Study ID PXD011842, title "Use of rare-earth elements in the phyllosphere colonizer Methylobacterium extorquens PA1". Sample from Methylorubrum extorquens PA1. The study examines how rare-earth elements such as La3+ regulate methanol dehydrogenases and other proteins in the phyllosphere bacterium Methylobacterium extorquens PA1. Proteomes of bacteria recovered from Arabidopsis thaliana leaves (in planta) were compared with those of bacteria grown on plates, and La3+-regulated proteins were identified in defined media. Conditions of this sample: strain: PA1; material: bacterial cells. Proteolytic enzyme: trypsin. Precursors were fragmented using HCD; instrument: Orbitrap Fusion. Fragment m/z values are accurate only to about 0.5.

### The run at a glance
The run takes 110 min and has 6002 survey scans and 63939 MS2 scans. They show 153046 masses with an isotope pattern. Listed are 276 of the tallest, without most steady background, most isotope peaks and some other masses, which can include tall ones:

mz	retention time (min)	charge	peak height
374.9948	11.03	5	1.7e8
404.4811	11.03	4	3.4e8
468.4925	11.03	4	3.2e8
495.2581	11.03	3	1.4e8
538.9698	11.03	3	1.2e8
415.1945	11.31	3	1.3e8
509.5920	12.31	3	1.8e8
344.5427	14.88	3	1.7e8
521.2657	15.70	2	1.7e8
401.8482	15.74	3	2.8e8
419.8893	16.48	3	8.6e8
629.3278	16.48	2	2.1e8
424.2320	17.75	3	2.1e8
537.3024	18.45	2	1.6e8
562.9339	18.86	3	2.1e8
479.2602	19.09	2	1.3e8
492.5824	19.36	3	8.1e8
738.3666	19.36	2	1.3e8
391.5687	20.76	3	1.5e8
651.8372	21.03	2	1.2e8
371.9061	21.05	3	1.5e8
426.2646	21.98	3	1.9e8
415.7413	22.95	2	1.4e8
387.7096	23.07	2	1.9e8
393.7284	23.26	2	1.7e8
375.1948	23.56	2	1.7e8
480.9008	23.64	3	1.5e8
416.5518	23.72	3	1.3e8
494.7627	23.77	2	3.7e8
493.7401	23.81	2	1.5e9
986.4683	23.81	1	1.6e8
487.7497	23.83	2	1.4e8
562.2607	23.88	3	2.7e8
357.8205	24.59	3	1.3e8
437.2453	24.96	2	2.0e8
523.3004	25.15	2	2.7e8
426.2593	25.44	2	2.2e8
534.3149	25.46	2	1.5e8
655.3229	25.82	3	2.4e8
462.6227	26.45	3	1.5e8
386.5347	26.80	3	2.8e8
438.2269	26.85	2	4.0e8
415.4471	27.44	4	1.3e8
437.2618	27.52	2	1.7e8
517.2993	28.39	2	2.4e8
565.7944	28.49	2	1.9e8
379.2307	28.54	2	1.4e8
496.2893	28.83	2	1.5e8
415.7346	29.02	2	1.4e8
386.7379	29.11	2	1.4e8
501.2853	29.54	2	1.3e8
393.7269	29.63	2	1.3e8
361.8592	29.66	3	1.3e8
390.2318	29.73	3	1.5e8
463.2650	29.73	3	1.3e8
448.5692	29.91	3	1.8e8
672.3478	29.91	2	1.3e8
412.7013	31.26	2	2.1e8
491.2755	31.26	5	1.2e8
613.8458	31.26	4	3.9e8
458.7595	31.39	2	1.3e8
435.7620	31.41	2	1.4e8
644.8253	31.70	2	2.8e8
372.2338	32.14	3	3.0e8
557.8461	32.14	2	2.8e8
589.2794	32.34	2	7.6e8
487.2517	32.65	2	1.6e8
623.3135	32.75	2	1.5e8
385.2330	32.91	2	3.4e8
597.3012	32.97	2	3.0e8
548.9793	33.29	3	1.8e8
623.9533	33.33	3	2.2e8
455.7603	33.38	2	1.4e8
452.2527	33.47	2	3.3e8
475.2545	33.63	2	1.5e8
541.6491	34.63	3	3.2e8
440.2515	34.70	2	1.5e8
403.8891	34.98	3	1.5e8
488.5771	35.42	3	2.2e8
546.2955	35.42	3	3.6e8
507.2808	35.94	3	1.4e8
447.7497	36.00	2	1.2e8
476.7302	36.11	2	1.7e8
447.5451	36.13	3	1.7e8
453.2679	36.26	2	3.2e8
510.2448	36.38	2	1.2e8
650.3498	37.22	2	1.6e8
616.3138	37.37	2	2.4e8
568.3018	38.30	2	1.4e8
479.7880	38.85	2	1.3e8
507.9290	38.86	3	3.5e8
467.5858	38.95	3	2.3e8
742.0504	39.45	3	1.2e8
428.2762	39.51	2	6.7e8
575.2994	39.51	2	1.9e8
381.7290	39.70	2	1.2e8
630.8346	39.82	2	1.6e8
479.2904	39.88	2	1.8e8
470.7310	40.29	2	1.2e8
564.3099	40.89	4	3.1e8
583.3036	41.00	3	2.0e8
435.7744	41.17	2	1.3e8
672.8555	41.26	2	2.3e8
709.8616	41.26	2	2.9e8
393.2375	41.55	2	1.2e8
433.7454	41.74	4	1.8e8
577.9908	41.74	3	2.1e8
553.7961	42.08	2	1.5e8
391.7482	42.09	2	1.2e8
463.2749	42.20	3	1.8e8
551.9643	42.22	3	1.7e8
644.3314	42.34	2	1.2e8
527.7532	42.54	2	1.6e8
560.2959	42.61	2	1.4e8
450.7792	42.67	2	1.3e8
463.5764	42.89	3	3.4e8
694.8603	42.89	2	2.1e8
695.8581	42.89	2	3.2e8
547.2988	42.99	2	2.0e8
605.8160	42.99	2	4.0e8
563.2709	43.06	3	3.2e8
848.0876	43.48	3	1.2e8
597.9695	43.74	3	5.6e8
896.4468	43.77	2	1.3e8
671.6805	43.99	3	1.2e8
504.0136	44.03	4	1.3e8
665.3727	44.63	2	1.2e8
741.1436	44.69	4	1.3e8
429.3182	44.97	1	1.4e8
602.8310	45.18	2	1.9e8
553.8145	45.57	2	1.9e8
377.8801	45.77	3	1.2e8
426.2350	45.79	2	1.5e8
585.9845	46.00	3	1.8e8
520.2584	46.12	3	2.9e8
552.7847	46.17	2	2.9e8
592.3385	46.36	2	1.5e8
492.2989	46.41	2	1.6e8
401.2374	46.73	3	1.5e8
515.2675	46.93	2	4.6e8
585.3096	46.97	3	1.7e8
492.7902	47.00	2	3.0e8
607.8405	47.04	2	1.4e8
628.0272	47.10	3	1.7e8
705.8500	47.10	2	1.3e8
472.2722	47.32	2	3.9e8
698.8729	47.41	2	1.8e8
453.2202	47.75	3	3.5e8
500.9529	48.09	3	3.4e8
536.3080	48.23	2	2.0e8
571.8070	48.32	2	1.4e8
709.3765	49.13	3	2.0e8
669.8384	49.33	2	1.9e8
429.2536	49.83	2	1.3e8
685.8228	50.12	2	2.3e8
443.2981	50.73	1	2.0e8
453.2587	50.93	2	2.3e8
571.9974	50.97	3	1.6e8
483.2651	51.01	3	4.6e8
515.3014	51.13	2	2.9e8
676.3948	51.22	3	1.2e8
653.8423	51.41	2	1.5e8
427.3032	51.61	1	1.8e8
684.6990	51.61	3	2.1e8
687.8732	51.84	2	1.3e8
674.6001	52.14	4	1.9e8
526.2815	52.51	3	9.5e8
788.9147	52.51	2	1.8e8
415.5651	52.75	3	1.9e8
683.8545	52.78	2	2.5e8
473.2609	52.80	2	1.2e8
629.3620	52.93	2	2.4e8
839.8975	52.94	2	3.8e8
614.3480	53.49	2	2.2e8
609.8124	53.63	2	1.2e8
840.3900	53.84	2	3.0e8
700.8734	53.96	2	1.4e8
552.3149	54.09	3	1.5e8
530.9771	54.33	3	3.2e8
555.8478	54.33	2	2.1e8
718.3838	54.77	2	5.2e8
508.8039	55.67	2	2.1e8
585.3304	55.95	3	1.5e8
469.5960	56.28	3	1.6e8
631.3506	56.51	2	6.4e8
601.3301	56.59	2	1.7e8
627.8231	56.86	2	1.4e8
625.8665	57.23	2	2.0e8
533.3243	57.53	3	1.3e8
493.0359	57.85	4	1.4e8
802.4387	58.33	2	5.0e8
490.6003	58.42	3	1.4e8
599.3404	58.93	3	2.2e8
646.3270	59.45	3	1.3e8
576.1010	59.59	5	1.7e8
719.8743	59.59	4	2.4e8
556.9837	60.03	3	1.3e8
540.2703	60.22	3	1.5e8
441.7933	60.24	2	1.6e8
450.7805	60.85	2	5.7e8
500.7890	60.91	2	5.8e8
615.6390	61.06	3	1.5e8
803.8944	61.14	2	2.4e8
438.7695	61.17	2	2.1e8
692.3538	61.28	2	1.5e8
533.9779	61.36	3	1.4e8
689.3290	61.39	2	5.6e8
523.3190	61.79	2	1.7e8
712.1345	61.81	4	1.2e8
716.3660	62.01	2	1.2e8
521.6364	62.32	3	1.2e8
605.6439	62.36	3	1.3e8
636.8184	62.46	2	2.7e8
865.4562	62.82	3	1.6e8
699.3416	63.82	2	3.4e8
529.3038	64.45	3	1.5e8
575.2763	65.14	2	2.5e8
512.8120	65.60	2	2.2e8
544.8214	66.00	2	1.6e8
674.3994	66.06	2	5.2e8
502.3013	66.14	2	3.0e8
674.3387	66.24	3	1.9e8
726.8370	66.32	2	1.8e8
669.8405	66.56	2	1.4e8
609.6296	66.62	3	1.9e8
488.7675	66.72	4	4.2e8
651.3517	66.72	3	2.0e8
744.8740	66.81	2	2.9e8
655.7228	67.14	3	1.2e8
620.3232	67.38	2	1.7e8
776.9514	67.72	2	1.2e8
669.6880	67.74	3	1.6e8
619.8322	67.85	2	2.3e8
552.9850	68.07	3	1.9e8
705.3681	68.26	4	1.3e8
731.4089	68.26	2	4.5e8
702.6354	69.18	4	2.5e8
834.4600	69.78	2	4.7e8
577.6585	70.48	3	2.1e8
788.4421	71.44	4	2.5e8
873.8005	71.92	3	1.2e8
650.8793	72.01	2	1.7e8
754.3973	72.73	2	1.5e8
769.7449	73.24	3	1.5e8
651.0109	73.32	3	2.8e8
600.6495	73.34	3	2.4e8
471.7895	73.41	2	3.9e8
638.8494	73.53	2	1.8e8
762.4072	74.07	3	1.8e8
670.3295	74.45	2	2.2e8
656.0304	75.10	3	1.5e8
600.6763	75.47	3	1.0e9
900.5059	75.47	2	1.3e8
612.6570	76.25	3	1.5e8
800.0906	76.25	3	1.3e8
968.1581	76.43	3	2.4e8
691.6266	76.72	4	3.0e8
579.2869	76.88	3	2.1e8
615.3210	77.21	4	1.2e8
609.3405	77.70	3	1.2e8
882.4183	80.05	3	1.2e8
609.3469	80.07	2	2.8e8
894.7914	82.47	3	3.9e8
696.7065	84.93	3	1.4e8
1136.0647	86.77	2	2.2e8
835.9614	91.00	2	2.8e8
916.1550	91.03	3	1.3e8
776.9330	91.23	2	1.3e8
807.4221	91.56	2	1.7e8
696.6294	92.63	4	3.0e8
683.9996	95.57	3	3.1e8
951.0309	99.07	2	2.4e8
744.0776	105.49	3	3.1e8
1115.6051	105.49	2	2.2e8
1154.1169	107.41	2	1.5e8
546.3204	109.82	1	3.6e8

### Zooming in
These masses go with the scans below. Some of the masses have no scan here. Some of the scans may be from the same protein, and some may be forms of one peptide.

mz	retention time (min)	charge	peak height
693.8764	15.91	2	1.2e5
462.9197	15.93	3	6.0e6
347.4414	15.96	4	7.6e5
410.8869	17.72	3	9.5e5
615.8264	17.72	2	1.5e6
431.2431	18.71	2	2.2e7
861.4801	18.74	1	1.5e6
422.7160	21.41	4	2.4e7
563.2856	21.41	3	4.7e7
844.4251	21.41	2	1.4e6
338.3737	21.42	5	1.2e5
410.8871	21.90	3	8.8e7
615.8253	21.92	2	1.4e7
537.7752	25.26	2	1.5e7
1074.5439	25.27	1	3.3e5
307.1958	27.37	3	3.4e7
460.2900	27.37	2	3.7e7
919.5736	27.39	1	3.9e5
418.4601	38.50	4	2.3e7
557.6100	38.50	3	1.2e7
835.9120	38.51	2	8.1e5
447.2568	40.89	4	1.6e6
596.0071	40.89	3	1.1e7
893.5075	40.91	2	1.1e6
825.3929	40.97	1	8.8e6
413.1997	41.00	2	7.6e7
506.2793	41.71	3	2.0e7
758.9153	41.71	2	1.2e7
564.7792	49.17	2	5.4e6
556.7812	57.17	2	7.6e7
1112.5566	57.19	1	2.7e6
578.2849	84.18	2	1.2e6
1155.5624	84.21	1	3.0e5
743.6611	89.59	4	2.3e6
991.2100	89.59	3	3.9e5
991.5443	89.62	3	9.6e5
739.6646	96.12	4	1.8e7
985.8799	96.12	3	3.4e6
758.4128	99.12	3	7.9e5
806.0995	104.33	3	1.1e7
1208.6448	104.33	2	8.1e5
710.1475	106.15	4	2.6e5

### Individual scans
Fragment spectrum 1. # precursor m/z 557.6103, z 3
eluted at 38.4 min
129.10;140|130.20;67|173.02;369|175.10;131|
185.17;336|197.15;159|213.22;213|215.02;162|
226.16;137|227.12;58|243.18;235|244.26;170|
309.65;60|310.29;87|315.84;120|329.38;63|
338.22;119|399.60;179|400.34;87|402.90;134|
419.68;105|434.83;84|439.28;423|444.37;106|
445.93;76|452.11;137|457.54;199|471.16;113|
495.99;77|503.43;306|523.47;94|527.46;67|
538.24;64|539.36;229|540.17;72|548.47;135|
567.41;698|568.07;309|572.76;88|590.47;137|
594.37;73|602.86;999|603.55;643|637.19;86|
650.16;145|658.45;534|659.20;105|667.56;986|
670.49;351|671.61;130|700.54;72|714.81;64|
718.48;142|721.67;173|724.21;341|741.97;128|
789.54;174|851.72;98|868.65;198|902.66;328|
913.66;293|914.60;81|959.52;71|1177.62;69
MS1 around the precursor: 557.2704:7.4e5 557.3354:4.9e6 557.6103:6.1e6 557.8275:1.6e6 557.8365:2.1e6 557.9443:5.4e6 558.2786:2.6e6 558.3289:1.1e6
Putative IDs:
1. [Gln->pyro-Glu]-QLLEAGAHFGHQSHR, probability 0.99
Source protein: Small ribosomal subunit protein uS2 (rpsB, A9W4G3, Methylorubrum extorquens)
Peak identities: y3 (399.60), y7(2+) (434.83), y8(2+) (503.43), y4 (527.46), y10(2+) (567.41), y11(2+) (602.86), b12(2+) (637.19), y12(2+) (667.56), y6 (721.67), y13(2+) (724.21), y7 (868.65)

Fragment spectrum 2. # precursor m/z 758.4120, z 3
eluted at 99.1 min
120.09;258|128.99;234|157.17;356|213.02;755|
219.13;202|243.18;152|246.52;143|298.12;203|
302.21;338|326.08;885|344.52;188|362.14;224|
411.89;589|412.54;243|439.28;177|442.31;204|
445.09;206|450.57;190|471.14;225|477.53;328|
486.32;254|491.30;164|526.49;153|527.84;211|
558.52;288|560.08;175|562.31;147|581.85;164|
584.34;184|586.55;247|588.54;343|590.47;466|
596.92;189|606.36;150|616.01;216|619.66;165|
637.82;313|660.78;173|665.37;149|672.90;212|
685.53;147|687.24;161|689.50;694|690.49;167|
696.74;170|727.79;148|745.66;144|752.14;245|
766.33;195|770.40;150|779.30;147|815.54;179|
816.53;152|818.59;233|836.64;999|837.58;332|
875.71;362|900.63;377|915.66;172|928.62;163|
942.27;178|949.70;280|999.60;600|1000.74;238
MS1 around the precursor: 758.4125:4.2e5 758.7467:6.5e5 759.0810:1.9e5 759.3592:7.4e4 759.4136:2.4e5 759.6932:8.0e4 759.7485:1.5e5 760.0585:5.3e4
Putative IDs:
1. ALGGIKDMGGVPDLLFVIDTNK, probability 0.90
Source protein: Small ribosomal subunit protein uS2 (rpsB, A9W4G3, Methylorubrum extorquens)
Peak identities: F immonium (120.09), a2 (157.17), b5 (412.54), y4 (477.53), y5 (590.47), b13(2+) (606.36), y11(2+) (637.82), y6 (689.50), y6+i (690.49), y7-18 (818.59), y7 (836.64), y7+i (837.58), b10 (900.63), y8 (949.70), b11 (999.60), b11+i (1000.74)

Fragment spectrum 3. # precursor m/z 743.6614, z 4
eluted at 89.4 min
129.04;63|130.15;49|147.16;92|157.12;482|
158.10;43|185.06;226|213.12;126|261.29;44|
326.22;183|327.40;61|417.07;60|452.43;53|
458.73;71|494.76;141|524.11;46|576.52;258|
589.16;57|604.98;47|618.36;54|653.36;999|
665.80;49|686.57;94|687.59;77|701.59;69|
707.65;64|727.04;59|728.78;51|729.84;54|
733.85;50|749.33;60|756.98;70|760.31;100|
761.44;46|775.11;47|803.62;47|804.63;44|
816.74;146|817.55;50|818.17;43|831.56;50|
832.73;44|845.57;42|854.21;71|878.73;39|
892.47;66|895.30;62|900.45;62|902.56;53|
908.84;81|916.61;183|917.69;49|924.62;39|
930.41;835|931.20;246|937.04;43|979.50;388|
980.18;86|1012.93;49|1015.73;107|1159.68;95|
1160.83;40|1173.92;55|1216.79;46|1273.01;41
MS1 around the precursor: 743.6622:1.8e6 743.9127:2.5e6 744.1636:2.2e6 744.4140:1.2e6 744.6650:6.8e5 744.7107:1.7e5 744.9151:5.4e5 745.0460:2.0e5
Putative IDs:
1. ALGGIKDM[Oxidation]GGVPDLLFVIDTNKEQLAIK, probability 0.99
Source protein: Small ribosomal subunit protein uS2 (rpsB, A9W4G3, Methylorubrum extorquens)
Peak identities: y1 (147.16), a2 (157.12), b2 (185.06), y15-18(3+) (576.52), y17(3+) (653.36), y6 (701.59), y13(2+) (760.31), y14(2+) (816.74), b10 (916.61), b10+i (917.69), y17(2+) (979.50), y10 (1159.68), y10+i (1160.83), y22(2+) (1216.79)

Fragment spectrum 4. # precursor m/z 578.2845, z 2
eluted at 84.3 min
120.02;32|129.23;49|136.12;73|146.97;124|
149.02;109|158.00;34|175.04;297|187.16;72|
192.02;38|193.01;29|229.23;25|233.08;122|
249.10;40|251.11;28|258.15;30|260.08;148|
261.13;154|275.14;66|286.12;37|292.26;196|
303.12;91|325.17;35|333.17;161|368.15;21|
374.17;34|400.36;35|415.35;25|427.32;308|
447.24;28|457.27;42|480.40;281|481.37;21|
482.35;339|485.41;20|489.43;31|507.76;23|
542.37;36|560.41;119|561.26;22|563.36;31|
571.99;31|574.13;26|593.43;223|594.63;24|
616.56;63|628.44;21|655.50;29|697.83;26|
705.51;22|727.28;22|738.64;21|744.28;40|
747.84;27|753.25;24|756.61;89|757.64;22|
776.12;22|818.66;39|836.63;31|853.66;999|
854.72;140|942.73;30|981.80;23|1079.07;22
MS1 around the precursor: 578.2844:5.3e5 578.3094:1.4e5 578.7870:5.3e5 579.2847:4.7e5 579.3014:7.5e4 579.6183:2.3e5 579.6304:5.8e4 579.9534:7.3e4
Putative IDs:
1. [Carbamyl]-MQPYIFGTR, probability 0.85
Source protein: Small ribosomal subunit protein uS2 (rpsB, A9W4G3, Methylorubrum extorquens)
Peak identities: F immonium (120.02), Y immonium (136.12), a1 (146.97), b1 or y1 (175.04), y2-18 (258.15), a2 (275.14), b2-17 (286.12), b2 (303.12), y3 (333.17), b3 (400.36), y7(2+) (427.32), y4 (480.40), y4+i (481.37), y8-18(2+) (482.35), b4 (563.36), y5 (593.43), y5+i (594.63), y6 (756.61), y6+i (757.64), y7 (853.66), y7+i (854.72)

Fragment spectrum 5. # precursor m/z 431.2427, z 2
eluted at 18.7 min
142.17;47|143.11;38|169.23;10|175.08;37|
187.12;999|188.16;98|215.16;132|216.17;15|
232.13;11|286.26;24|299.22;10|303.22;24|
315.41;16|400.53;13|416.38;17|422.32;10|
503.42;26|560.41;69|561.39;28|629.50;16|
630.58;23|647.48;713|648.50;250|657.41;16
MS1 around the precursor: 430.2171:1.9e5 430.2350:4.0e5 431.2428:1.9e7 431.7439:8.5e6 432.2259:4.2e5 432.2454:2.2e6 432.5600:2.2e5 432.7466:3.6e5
Putative IDs:
1. TISGSIQR, probability 0.99
Source protein: Small ribosomal subunit protein uS2 (rpsB, A9W4G3, Methylorubrum extorquens)
Peak identities: y1 (175.08), a2 (187.12), b2 (215.16), y2-17 (286.26), y2 (303.22), y3 (416.38), y4 (503.42), y5 (560.41), y5+i (561.39), y6 (647.48), y6+i (648.50)

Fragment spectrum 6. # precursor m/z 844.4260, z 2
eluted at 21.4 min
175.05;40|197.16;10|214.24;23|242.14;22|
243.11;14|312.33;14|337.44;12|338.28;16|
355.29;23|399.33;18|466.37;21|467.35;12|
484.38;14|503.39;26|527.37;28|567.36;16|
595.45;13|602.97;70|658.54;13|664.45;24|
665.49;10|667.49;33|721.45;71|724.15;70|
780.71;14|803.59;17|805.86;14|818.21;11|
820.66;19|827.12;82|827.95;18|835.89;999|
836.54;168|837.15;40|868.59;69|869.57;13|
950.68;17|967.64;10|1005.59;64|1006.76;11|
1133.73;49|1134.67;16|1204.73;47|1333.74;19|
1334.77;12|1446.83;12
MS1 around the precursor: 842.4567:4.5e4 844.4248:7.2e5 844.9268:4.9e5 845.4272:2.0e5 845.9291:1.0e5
Relative to scan 1, this peptide measures about 17.03 Da heavier. The peaks in common include that scan's y3, y4, y6, y7, y8(2+), y11(2+), y12(2+) and y13(2+).
Putative IDs:
1. QLLEAGAHFGHQSHR, probability 0.99
Source protein: Small ribosomal subunit protein uS2 (rpsB, A9W4G3, Methylorubrum extorquens)
Peak identities: a2 (214.24), b2 (242.14), y2 (312.33), b3-17 (338.28), b3 (355.29), y3 (399.33), b4-18 (466.37), y8(2+) (503.39), y4 (527.37), b6-17 (595.45), y11(2+) (602.97), y5 (664.45), y12(2+) (667.49), y6 (721.45), y13(2+) (724.15), precursor-18(2+) (835.89), y7 (868.59), y7+i (869.57), b9 (967.64), y8 (1005.59), y11 (1204.73)

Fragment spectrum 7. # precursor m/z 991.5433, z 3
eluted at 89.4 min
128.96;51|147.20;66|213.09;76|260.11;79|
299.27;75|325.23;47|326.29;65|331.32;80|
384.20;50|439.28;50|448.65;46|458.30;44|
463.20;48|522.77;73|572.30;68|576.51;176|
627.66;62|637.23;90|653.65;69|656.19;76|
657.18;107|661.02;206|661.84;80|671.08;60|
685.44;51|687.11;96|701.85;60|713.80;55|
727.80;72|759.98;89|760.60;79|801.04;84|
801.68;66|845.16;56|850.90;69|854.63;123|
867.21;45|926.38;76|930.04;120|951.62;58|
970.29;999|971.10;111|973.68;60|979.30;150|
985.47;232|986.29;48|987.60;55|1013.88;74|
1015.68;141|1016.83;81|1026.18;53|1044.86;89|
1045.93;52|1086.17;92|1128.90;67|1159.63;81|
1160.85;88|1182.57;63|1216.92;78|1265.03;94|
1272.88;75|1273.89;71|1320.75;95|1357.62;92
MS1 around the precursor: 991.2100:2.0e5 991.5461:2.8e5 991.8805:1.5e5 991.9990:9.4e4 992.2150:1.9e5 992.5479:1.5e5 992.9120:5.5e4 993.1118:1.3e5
Putative IDs:
1. ALGGIKDM[Oxidation]GGVPDLLFVIDTNKEQLAIK with an M+1 precursor, probability 0.75
2. ALGGIKDM[Oxidation]GGVPDLLFVIDTN[Deamidated]KEQLAIK, probability 0.25
The extra dalton could be deamidation or an isotope peak.
Source protein: Small ribosomal subunit protein uS2 (rpsB, A9W4G3, Methylorubrum extorquens)
Peak identities, assuming the first: y1 (147.20), y2 (260.11), b4 (299.27), y3 (331.32), y5 (572.30), y11(2+) (637.23), b14(2+) (671.08), y13(2+) (759.98), b16(2+) or b23(3+) (801.04), y26(3+) (930.04), y17-18(2+) (970.29), y17(2+) (979.30), precursor-18(3+) (985.47), a11 (987.60), b11 (1015.68), b11+i (1016.83), y9 (1044.86), y9+i (1045.93), y10 (1159.63), y22(2+) (1216.92), b24(2+) (1265.03), y11 (1272.88), y11+i (1273.89)

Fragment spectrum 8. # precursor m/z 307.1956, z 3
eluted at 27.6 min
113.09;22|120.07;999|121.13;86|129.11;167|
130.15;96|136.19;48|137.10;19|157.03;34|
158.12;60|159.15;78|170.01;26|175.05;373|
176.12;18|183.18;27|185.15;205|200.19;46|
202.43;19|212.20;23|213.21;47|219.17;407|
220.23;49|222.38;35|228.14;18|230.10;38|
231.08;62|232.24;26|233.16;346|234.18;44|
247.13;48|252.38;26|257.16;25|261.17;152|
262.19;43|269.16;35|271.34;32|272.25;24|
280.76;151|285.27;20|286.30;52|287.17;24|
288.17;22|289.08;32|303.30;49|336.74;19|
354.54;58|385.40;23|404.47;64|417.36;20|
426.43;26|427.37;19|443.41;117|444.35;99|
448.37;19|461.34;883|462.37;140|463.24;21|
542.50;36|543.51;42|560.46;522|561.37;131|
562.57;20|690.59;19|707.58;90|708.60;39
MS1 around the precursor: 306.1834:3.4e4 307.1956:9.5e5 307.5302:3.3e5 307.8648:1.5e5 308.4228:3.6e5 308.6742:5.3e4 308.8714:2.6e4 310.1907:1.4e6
Putative IDs:
1. VLFVGTKR, probability 0.99
Source protein: Small ribosomal subunit protein uS2 (rpsB, A9W4G3, Methylorubrum extorquens)
Peak identities: F immonium (120.07), y1 (175.05), a2 (185.15), b2 (213.21), y5(2+) (280.76), y2 (303.30), y6(2+) (354.54), y3 (404.47), y4-18 (443.41), y4 (461.34), y4+i (462.37), y5 (560.46), y5+i (561.37), y6 (707.58), y6+i (708.60)

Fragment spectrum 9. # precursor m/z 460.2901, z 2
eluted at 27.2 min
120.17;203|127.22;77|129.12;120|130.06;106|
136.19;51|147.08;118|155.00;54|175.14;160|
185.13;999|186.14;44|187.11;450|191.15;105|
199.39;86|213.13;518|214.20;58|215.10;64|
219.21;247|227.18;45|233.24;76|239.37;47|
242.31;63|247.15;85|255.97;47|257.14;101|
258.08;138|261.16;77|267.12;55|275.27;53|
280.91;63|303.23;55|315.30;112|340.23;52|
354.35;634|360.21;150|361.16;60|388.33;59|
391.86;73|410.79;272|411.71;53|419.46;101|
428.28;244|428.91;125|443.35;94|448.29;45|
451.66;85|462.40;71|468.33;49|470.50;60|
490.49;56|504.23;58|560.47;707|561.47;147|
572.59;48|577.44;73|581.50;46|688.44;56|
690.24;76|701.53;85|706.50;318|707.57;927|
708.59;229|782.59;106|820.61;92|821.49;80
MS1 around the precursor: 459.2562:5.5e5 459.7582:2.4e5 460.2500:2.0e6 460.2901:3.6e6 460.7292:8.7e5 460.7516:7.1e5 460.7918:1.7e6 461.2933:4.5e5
Same neutral mass as scan 8, at another charge and at about the same time. Recurring here: that scan's b2, y1, y2, y5, y6 and y6(2+).
Putative IDs:
1. VLFVGTKR, probability 0.98
Source protein: Small ribosomal subunit protein uS2 (rpsB, A9W4G3, Methylorubrum extorquens)
Peak identities: F immonium (120.17), y1 (175.14), a2 (185.13), b2 (213.13), y2 (303.23), y6(2+) (354.35), b3 (360.21), y7(2+) (410.79), y4-18 (443.35), y5 (560.47), y5+i (561.47), y6 (707.57), y6+i (708.59), y7 (820.61)

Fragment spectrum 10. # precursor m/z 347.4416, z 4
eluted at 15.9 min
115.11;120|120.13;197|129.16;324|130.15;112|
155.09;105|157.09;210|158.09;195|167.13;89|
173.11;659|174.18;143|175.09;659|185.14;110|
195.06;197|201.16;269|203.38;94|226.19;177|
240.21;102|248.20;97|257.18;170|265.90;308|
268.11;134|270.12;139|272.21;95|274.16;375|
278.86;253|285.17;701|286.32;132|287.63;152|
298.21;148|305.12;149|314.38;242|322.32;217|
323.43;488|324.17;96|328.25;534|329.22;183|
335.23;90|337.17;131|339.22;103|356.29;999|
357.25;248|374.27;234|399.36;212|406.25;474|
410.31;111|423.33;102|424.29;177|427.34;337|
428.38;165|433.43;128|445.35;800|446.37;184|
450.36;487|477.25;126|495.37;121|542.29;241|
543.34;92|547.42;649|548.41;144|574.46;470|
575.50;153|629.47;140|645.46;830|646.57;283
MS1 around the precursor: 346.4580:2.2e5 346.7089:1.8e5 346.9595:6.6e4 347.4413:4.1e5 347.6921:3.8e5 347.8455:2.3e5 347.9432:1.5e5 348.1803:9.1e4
Putative IDs:
1. RQAADSIAEAAKR, probability 0.99
Source protein: Small ribosomal subunit protein uS2 (rpsB, A9W4G3, Methylorubrum extorquens)
Peak identities: a1 (129.16), y1 (175.09), b2 or y2-18 (285.17), y6(2+) (323.43), a3 (328.25), b3 (356.29), y3 (374.27), b4-17 (410.31), y8(2+) (423.33), b4 (427.34), y4 (445.35), y4+i (446.37), b5 (542.29), b5+i (543.34), y5 (574.46), y5+i (575.50), y6 (645.46), y6+i (646.57)

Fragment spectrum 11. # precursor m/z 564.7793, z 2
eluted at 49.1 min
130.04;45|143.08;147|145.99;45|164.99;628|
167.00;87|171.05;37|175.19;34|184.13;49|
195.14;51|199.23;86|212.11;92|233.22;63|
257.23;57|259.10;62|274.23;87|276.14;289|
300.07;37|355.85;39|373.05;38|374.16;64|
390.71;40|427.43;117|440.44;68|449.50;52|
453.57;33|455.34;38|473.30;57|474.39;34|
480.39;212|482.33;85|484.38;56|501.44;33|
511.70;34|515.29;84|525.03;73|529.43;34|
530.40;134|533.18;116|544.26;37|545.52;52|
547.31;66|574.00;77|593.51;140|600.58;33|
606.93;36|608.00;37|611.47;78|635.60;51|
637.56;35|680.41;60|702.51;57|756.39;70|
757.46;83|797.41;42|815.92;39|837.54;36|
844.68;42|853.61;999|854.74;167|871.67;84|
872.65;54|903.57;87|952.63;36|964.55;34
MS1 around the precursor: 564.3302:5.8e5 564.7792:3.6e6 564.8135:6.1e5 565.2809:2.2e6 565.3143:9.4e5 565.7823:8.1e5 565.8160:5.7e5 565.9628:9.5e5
Compared with scan 4, this peptide measures about 27.01 Da lighter. Shared peaks include scan 4's y4, y5, y6, y7 and y7(2+).
Putative IDs:
1. M[Oxidation]QPYIFGTR, probability 0.99
Source protein: Small ribosomal subunit protein uS2 (rpsB, A9W4G3, Methylorubrum extorquens)
Peak identities: y1 (175.19), b2-17 (259.10), b2 or y2 (276.14), y7(2+) (427.43), y4 (480.39), y8-18(2+) (482.33), y5 (593.51), y6 (756.39), y7 (853.61), y7+i (854.74), y8-17 (964.55)

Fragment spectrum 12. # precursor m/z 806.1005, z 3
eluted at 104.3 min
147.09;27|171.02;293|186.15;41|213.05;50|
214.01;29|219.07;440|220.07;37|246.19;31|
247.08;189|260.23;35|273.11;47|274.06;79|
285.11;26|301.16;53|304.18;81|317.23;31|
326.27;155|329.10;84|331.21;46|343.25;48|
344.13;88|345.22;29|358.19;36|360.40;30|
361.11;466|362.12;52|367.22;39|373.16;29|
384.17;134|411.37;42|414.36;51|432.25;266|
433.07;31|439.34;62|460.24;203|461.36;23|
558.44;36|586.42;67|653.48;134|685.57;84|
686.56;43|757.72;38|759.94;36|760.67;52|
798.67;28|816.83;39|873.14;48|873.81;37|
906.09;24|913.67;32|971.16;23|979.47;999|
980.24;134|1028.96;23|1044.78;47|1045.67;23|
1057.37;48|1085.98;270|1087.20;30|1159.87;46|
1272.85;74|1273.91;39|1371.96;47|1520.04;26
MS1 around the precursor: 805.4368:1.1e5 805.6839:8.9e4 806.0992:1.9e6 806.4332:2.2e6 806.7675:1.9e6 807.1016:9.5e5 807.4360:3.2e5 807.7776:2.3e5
Compared with scan 3, the neutral mass is about 555.34 Da lighter. The peaks in common include that scan's y1, y13(2+), y17(2+) and y17(3+). Shifted by that mass: scan 3's b10 to 361.11 (b4 here).
Putative IDs:
1. DMGGVPDLLFVIDTNKEQLAIK, probability 0.99
Source protein: Small ribosomal subunit protein uS2 (rpsB, A9W4G3, Methylorubrum extorquens)
Peak identities: y1 (147.09), a2 (219.07), b2 (247.08), y2 (260.23), b3 (304.18), y3 (331.21), b4-17 (344.13), b4 (361.11), b4+i (362.12), a5 (432.25), b5 (460.24), b5+i (461.36), y17(3+) (653.48), y13(2+) (759.94), y15(2+) (873.14), y17(2+) (979.47), y9 (1044.78), y19(2+) (1057.37), y20(2+) (1085.98), y11 (1272.85), y11+i (1273.91), y12 (1371.96)

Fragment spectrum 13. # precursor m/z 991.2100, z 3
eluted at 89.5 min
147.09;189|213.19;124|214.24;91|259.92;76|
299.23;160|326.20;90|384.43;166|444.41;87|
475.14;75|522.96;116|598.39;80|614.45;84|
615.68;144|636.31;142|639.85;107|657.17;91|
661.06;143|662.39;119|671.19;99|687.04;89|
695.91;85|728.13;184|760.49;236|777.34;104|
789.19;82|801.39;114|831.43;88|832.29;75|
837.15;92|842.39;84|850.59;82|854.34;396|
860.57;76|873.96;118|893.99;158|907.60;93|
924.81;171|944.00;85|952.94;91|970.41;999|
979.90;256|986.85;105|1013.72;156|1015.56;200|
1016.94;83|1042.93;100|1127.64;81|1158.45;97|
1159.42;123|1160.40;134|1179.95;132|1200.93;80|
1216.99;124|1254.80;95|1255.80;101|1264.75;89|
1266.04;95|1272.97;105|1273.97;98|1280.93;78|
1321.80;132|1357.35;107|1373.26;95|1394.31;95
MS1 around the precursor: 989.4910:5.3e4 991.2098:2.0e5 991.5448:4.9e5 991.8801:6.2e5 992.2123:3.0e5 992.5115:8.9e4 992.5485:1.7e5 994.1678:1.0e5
Compared with scan 12, this peptide measures about 555.33 Da heavier. Recurring here: scan 12's y1 and y2. Moved by the same mass: scan 12's b5 to 1015.56 (b11 here).
Putative IDs:
1. ALGGIKDM[Oxidation]GGVPDLLFVIDTNKEQLAIK, probability 0.99
Source protein: Small ribosomal subunit protein uS2 (rpsB, A9W4G3, Methylorubrum extorquens)
Peak identities: y1 (147.09), y2 (259.92), b4 (299.23), y4 (444.41), y9(2+) (522.96), b13(2+) (614.45), b14(2+) (671.19), a9 (831.43), b9-17 (842.39), b17(2+) (850.59), y23(3+) (854.34), y17-18(2+) or y17-17(2+) (970.41), b11 (1015.56), y21(2+) or y10 (1159.42), b23(2+) (1200.93), y22(2+) (1216.99), y11-18 (1254.80), b24-18(2+) or y11-17 (1255.80), b24(2+) (1264.75), y23(2+) (1280.93), y26(2+) (1394.31)

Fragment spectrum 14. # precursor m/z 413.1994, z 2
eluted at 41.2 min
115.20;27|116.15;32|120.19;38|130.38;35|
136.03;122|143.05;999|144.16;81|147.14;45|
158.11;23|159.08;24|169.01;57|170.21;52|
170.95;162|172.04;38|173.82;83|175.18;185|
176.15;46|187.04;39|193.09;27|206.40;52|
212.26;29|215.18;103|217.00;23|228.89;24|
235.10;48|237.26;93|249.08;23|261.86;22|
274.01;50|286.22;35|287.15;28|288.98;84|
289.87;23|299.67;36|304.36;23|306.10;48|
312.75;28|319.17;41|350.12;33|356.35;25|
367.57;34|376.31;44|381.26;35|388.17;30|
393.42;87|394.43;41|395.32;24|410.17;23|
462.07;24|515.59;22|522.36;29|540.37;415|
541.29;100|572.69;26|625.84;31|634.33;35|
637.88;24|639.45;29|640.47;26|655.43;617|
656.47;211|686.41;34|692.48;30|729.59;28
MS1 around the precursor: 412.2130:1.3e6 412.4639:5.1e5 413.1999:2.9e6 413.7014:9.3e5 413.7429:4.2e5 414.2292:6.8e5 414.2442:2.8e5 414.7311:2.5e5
Putative IDs:
1. AVDFSMR, probability 0.99
Source protein: Small ribosomal subunit protein uS2 (rpsB, A9W4G3, Methylorubrum extorquens)
Peak identities: F immonium (120.19), a2 (143.05), b2 (170.95), y1 (175.18), b3 (286.22), y2 (306.10), y3 (393.42), y4-18 (522.36), y4 (540.37), y4+i (541.29), y5 (655.43), y5+i (656.47)

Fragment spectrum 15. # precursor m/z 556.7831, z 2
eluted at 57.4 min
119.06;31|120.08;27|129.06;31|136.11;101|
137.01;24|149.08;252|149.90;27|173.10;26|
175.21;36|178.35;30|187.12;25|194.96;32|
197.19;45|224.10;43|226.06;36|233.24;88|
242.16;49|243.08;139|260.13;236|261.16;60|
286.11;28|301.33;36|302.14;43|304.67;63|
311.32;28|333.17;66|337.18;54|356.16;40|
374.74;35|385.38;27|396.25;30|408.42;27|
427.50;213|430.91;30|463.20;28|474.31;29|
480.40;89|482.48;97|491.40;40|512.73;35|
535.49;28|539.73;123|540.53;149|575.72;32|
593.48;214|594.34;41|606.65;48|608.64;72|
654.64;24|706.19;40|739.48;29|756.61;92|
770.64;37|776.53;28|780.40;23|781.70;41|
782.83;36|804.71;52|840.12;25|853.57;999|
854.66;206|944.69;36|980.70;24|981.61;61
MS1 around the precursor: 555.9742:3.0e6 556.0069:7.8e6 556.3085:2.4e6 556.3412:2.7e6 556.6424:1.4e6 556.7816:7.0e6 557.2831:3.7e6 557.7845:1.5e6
Against scan 11, the neutral mass is about 15.99 Da lighter. The peaks in common include scan 11's y1, y4, y5, y6, y7 and y7(2+).
Putative IDs:
1. MQPYIFGTR, probability 0.99
Source protein: Small ribosomal subunit protein uS2 (rpsB, A9W4G3, Methylorubrum extorquens)
Peak identities: Y immonium (136.11), y1 (175.21), b2-18 (242.16), b2-17 (243.08), b2 (260.13), y7(2+) (427.50), y4 (480.40), y8-18(2+) (482.48), y8(2+) (491.40), y5 (593.48), y5+i (594.34), y6-17 (739.48), y6 (756.61), b6 (780.40), y7 (853.57), y7+i (854.66), y8 (981.61)

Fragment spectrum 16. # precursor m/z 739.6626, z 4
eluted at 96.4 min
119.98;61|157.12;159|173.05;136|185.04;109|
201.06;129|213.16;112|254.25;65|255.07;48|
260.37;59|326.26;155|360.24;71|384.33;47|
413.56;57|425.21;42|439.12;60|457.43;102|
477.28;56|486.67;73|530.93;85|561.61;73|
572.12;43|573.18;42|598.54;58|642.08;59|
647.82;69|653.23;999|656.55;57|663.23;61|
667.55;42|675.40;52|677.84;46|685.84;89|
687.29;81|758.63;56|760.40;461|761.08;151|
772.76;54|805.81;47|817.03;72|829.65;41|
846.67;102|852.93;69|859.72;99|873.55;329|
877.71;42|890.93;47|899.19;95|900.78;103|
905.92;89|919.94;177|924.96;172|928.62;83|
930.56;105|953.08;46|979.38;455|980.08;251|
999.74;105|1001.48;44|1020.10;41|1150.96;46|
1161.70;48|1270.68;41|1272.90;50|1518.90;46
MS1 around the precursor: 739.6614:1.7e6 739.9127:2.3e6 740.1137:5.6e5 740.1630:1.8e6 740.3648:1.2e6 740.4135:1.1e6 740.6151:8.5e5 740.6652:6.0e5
Relative to scan 13, this peptide measures about 15.99 Da lighter. Shared peaks include that scan's y2. Moved by the same mass, divided by the ion's charge: that scan's b11 to 999.74, b14(2+) to 663.23.
Putative IDs:
1. ALGGIKDMGGVPDLLFVIDTNKEQLAIK, probability 0.99
Source protein: Small ribosomal subunit protein uS2 (rpsB, A9W4G3, Methylorubrum extorquens)
Peak identities: b2 (185.04), y2 (260.37), y17(3+) (653.23), b14(2+) (663.23), a8 (758.63), y13(2+) (760.40), y7 (829.65), b18(2+) (899.19), b10 (900.78), y25(3+) (905.92), y26(3+) (924.96), y16(2+) (930.56), y17(2+) (979.38), b11 (999.74), y13 (1518.90)

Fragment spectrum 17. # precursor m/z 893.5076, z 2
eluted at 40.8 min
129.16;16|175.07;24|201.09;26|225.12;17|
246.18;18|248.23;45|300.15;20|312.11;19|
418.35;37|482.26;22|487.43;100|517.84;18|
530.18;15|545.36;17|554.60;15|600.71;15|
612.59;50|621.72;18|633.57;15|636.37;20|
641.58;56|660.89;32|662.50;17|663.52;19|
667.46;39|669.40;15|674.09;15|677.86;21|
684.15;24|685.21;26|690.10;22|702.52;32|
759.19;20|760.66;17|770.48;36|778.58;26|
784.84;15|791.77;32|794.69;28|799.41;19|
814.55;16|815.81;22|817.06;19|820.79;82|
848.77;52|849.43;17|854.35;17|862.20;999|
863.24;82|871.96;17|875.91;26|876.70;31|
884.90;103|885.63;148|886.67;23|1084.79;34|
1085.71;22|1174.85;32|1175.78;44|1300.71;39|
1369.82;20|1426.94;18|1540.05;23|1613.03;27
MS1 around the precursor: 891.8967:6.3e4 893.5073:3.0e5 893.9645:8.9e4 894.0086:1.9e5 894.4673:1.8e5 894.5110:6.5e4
Putative IDs:
1. LRKVDETLEGGAVGLTK, probability 0.90
Source protein: Small ribosomal subunit protein uS2 (rpsB, A9W4G3, Methylorubrum extorquens)
Peak identities: y2 (248.23), y4 (418.35), b5 (612.59), y8 (702.52), y15(2+) (759.19), b16(2+) (820.79), precursor-18(2+) (884.90), b9 (1084.79), b9+i (1085.71), y12 (1174.85)

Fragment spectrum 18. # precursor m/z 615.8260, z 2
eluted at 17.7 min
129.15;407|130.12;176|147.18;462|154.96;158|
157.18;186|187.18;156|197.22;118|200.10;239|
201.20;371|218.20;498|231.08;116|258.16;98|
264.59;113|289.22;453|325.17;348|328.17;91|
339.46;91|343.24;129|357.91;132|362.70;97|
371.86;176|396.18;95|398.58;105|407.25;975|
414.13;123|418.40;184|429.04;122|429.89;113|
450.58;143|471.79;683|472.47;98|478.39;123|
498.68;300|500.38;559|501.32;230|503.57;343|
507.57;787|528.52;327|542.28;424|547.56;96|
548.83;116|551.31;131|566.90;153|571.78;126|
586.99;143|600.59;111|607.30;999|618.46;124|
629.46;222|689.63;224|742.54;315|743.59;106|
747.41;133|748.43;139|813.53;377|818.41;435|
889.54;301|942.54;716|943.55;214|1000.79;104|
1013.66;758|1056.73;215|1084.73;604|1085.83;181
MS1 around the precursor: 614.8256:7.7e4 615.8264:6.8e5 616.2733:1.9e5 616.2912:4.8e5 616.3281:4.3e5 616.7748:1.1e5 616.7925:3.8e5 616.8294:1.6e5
Against scan 10, this peptide measures about 156.10 Da lighter. Shared peaks include that scan's b5. Shifted by that mass: scan 10's y3 to 218.20 (y2 here), y4 to 289.22 (y3 here), y5 to 418.40 (y4 here).
Putative IDs:
1. RQAADSIAEAAK, probability 0.99
Source protein: Small ribosomal subunit protein uS2 (rpsB, A9W4G3, Methylorubrum extorquens)
Peak identities: a1 (129.15), y1 (147.18), y2 (218.20), y3 (289.22), a3 (328.17), b3-17 (339.46), b8(2+) (407.25), y4 (418.40), b9(2+) (471.79), b10(2+) (507.57), b5 (542.28), precursor-18(2+) (607.30), b6 (629.46), y7 (689.63), b7 (742.54), b7+i (743.59), b8 (813.53), b9 (942.54), b9+i (943.55), b10 (1013.66), b11 (1084.73), b11+i (1085.83)

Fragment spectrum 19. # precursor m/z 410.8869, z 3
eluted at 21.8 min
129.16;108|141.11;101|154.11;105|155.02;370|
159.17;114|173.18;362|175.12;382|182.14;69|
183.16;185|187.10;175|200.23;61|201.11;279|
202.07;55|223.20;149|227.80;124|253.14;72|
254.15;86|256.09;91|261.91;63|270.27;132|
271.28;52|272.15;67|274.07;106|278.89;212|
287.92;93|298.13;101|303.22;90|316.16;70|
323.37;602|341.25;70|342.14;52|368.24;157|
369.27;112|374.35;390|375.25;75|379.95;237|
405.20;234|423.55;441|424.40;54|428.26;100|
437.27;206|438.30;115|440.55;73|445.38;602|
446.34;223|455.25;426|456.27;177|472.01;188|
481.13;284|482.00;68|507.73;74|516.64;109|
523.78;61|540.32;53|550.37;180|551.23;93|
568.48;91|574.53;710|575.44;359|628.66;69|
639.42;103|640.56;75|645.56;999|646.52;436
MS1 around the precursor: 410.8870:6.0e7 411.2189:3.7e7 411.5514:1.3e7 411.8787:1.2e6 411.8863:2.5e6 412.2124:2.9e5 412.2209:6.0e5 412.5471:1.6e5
Against scan 10, the neutral mass is about 156.10 Da lighter. Recurring here: that scan's y1, y3, y4, y5, y6, y6(2+) and y8(2+). Shifted by that mass: that scan's b3 to 200.23 (b2 here).
Putative IDs:
1. QAADSIAEAAKR, probability 0.99
Source protein: Small ribosomal subunit protein uS2 (rpsB, A9W4G3, Methylorubrum extorquens)
Peak identities: y1 (175.12), b2-18 (182.14), b2-17 (183.16), b2 (200.23), b3-18 (253.14), y5(2+) (287.92), y2 (303.22), y6(2+) (323.37), b4-18 or y11(3+) (368.24), y3 (374.35), y3+i (375.25), y7(2+) (379.95), precursor-18(3+) (405.20), y8(2+) (423.55), y4 (445.38), y4+i (446.34), b5-18 (455.25), b5-18+i (456.27), y9(2+) (481.13), y10(2+) (516.64), y5 (574.53), y5+i (575.44), y6 (645.56), y6+i (646.52)

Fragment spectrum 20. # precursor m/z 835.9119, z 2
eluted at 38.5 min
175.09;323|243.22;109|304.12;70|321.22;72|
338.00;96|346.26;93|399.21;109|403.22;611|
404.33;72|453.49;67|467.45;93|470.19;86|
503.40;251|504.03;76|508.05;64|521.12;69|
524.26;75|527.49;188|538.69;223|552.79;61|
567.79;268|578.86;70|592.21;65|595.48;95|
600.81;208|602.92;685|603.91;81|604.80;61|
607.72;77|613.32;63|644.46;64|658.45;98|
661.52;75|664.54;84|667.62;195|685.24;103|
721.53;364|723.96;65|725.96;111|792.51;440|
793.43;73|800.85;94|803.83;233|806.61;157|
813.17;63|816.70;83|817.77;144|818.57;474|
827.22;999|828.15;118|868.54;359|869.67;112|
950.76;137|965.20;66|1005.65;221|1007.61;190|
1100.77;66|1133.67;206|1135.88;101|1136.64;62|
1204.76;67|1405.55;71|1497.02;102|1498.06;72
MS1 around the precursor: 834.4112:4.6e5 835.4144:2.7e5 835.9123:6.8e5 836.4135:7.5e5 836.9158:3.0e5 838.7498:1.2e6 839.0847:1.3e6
The same neutral mass as scan 1, at another charge and at about the same time. Shared peaks include scan 1's y3, y4, y6, y7, y8(2+), y11(2+), y12(2+) and y13(2+).
Putative IDs:
1. [Gln->pyro-Glu]-QLLEAGAHFGHQSHR, probability 0.99
Source protein: Small ribosomal subunit protein uS2 (rpsB, A9W4G3, Methylorubrum extorquens)
Peak identities: y1 (175.09), b3-17 (321.22), y3 (399.21), b4 (467.45), y8(2+) (503.40), y4 (527.49), b5 or y9(2+) (538.69), b6 (595.48), y11(2+) (602.92), y12-18(2+) (658.45), y5 (664.54), y12(2+) (667.62), y6 (721.53), y13(2+) (723.96), precursor-18(2+) (827.22), y7 (868.54), y7+i (869.67), b9 (950.76), y8 (1005.65), b10 (1007.61), y10 (1133.67), y11 (1204.76), b14 (1497.02), b14+i (1498.06)

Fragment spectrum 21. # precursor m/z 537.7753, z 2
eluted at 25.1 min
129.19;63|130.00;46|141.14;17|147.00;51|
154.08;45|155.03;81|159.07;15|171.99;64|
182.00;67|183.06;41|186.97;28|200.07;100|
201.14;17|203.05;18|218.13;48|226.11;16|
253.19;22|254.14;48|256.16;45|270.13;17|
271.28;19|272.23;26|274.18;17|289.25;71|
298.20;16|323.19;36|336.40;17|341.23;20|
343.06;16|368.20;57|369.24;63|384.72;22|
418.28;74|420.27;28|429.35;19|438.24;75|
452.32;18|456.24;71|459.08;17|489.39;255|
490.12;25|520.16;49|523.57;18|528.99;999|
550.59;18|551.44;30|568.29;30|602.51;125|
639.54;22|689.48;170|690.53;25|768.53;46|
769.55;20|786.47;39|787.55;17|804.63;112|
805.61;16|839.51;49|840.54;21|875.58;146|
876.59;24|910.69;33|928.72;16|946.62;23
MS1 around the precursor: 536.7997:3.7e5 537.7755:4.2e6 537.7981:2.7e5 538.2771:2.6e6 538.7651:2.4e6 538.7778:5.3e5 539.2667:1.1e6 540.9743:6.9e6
Compared with scan 18, the neutral mass is about 156.10 Da lighter. Recurring here: scan 18's y1, y2, y3, y4 and y7.
Putative IDs:
1. QAADSIAEAAK, probability 0.99
Source protein: Small ribosomal subunit protein uS2 (rpsB, A9W4G3, Methylorubrum extorquens)
Peak identities: y1-18 (129.19), y1 (147.00), b2 (200.07), y2 (218.13), b3-18 (253.19), b3-17 (254.14), y3-17 (272.23), y3 (289.25), b4-18 (368.20), b4-17 (369.24), y4 (418.28), b5-17 (456.24), y5 (489.39), precursor-18(2+) (528.99), b6-18 (568.29), y6 (602.51), y7 (689.48), y7+i (690.53), b8-18 (768.53), y8 (804.63), y8+i (805.61), b9-18 (839.51), y9 (875.58), y9+i (876.59), y10 (946.62)

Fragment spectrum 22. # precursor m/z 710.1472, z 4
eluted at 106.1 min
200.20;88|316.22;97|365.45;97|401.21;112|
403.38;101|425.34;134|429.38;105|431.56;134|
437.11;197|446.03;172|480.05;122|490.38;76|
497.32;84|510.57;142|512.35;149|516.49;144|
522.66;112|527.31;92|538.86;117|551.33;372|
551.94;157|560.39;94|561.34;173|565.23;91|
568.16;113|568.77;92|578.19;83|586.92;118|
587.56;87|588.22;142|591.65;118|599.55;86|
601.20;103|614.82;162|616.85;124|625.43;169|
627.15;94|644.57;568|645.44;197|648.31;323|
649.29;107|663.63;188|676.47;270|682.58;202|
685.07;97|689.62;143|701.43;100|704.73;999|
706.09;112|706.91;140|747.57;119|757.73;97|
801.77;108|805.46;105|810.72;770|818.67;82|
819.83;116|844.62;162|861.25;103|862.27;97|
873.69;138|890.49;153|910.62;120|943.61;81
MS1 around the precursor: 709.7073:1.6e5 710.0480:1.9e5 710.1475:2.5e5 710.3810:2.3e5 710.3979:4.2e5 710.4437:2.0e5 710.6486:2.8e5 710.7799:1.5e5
Putative IDs:
1. NIHIIDLAQTVPALHAALQAVSDTVAR, probability 0.99
Source protein: Small ribosomal subunit protein uS2 (rpsB, A9W4G3, Methylorubrum extorquens)
Peak identities: a2 (200.20), b8(2+) or y4 (446.03), b10(2+) (560.39), y5 (561.34), y6 (648.31), y6+i (649.29), y7 (747.57), y16(2+) (810.72), b8 (890.49), y18(2+) (910.62)

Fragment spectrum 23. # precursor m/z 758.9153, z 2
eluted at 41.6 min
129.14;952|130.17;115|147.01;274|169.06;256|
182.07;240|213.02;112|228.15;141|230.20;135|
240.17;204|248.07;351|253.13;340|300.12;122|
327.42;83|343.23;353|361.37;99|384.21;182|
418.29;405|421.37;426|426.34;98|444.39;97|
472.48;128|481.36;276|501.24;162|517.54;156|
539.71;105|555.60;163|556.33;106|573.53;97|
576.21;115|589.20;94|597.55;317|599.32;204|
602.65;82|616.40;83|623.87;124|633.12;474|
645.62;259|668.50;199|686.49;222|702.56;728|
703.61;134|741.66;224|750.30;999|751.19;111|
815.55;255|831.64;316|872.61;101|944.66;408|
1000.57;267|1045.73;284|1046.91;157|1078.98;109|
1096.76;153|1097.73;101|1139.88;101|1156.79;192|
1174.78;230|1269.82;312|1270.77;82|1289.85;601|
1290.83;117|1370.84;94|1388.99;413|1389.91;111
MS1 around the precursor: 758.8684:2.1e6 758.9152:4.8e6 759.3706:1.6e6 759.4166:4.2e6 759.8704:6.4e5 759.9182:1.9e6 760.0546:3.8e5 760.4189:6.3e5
Relative to scan 17, this peptide measures about 269.18 Da lighter. Recurring here: that scan's y2, y4, y8 and y12. Shifted by that mass: that scan's b5 to 343.23 (b3 here), b9 to 815.55 (b7 here).
Putative IDs:
1. KVDETLEGGAVGLTK, probability 0.99
Source protein: Small ribosomal subunit protein uS2 (rpsB, A9W4G3, Methylorubrum extorquens)
Peak identities: y1-18 (129.14), y1 (147.01), b2 (228.15), y2-18 (230.20), y2 (248.07), b3 (343.23), y3 (361.37), y4 (418.29), a4 (444.39), b4 (472.48), y5 (517.54), b5-18 (555.60), b5-17 (556.33), b5 (573.53), y7 (645.62), b6-18 (668.50), b6 (686.49), y8 (702.56), y8+i (703.61), precursor-18(2+) (750.30), b7 (815.55), y9 (831.64), b8 (872.61), y10 (944.66), b10 (1000.57), y11 (1045.73), y11+i (1046.91), b12 (1156.79), y12 (1174.78), b13 (1269.82), b13+i (1270.77), y13 (1289.85), y13+i (1290.83), b14 (1370.84), y14 (1388.99), y14+i (1389.91)

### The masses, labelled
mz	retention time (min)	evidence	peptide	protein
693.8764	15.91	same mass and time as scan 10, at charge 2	RQAADSIAEAAKR	rpsB
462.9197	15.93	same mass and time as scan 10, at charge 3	RQAADSIAEAAKR	rpsB
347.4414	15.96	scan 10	RQAADSIAEAAKR	rpsB
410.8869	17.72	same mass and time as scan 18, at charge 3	RQAADSIAEAAK	rpsB
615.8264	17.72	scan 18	RQAADSIAEAAK	rpsB
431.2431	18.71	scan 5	TISGSIQR	rpsB
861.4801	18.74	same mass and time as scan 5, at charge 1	TISGSIQR	rpsB
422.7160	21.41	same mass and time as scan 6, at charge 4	QLLEAGAHFGHQSHR	rpsB
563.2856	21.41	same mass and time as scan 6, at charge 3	QLLEAGAHFGHQSHR	rpsB
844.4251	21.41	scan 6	QLLEAGAHFGHQSHR	rpsB
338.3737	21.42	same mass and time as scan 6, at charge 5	QLLEAGAHFGHQSHR	rpsB
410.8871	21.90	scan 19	QAADSIAEAAKR	rpsB
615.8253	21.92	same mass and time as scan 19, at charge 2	QAADSIAEAAKR	rpsB
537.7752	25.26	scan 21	QAADSIAEAAK	rpsB
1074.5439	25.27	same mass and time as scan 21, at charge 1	QAADSIAEAAK	rpsB
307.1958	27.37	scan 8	VLFVGTKR	rpsB
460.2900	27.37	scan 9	VLFVGTKR	rpsB
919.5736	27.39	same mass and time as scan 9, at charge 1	VLFVGTKR	rpsB
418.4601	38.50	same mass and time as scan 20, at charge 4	[Gln->pyro-Glu]-QLLEAGAHFGHQSHR	rpsB
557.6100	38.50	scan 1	[Gln->pyro-Glu]-QLLEAGAHFGHQSHR	rpsB
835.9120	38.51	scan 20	[Gln->pyro-Glu]-QLLEAGAHFGHQSHR	rpsB
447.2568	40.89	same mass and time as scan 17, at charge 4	LRKVDETLEGGAVGLTK	rpsB
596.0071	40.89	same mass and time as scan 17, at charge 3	LRKVDETLEGGAVGLTK	rpsB
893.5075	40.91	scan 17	LRKVDETLEGGAVGLTK	rpsB
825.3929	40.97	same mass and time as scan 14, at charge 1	AVDFSMR	rpsB
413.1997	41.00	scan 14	AVDFSMR	rpsB
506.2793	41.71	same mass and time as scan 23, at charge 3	KVDETLEGGAVGLTK	rpsB
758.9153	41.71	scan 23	KVDETLEGGAVGLTK	rpsB
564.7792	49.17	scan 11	M[Oxidation]QPYIFGTR	rpsB
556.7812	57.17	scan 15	MQPYIFGTR	rpsB
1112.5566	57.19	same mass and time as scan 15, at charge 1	MQPYIFGTR	rpsB
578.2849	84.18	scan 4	[Carbamyl]-MQPYIFGTR	rpsB
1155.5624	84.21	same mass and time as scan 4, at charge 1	[Carbamyl]-MQPYIFGTR	rpsB
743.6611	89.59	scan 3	ALGGIKDM[Oxidation]GGVPDLLFVIDTNKEQLAIK	rpsB
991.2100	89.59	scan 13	ALGGIKDM[Oxidation]GGVPDLLFVIDTNKEQLAIK	rpsB
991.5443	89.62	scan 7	ALGGIKDM[Oxidation]GGVPDLLFVIDTNKEQLAIK with an M+1 precursor (uncertain)	rpsB
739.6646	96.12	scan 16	ALGGIKDMGGVPDLLFVIDTNKEQLAIK	rpsB
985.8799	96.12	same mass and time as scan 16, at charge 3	ALGGIKDMGGVPDLLFVIDTNKEQLAIK	rpsB
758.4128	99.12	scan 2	ALGGIKDMGGVPDLLFVIDTNK	rpsB
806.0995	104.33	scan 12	DMGGVPDLLFVIDTNKEQLAIK	rpsB
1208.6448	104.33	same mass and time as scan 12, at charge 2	DMGGVPDLLFVIDTNKEQLAIK	rpsB
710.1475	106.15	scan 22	NIHIIDLAQTVPALHAALQAVSDTVAR	rpsB

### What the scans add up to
- Scans 1, 2, 3, 4, 5, 6, 7, 8, 9, 10, 11, 12, 13, 14, 15, 16, 17, 18, 19, 20, 21, 22 and 23: 15 peptides of Small ribosomal subunit protein uS2 (rpsB, A9W4G3, Methylorubrum extorquens). These scans cover residues 2-23, 28-36, 38-64, 68-87, 107-131 and 147-174 of its 355 residues.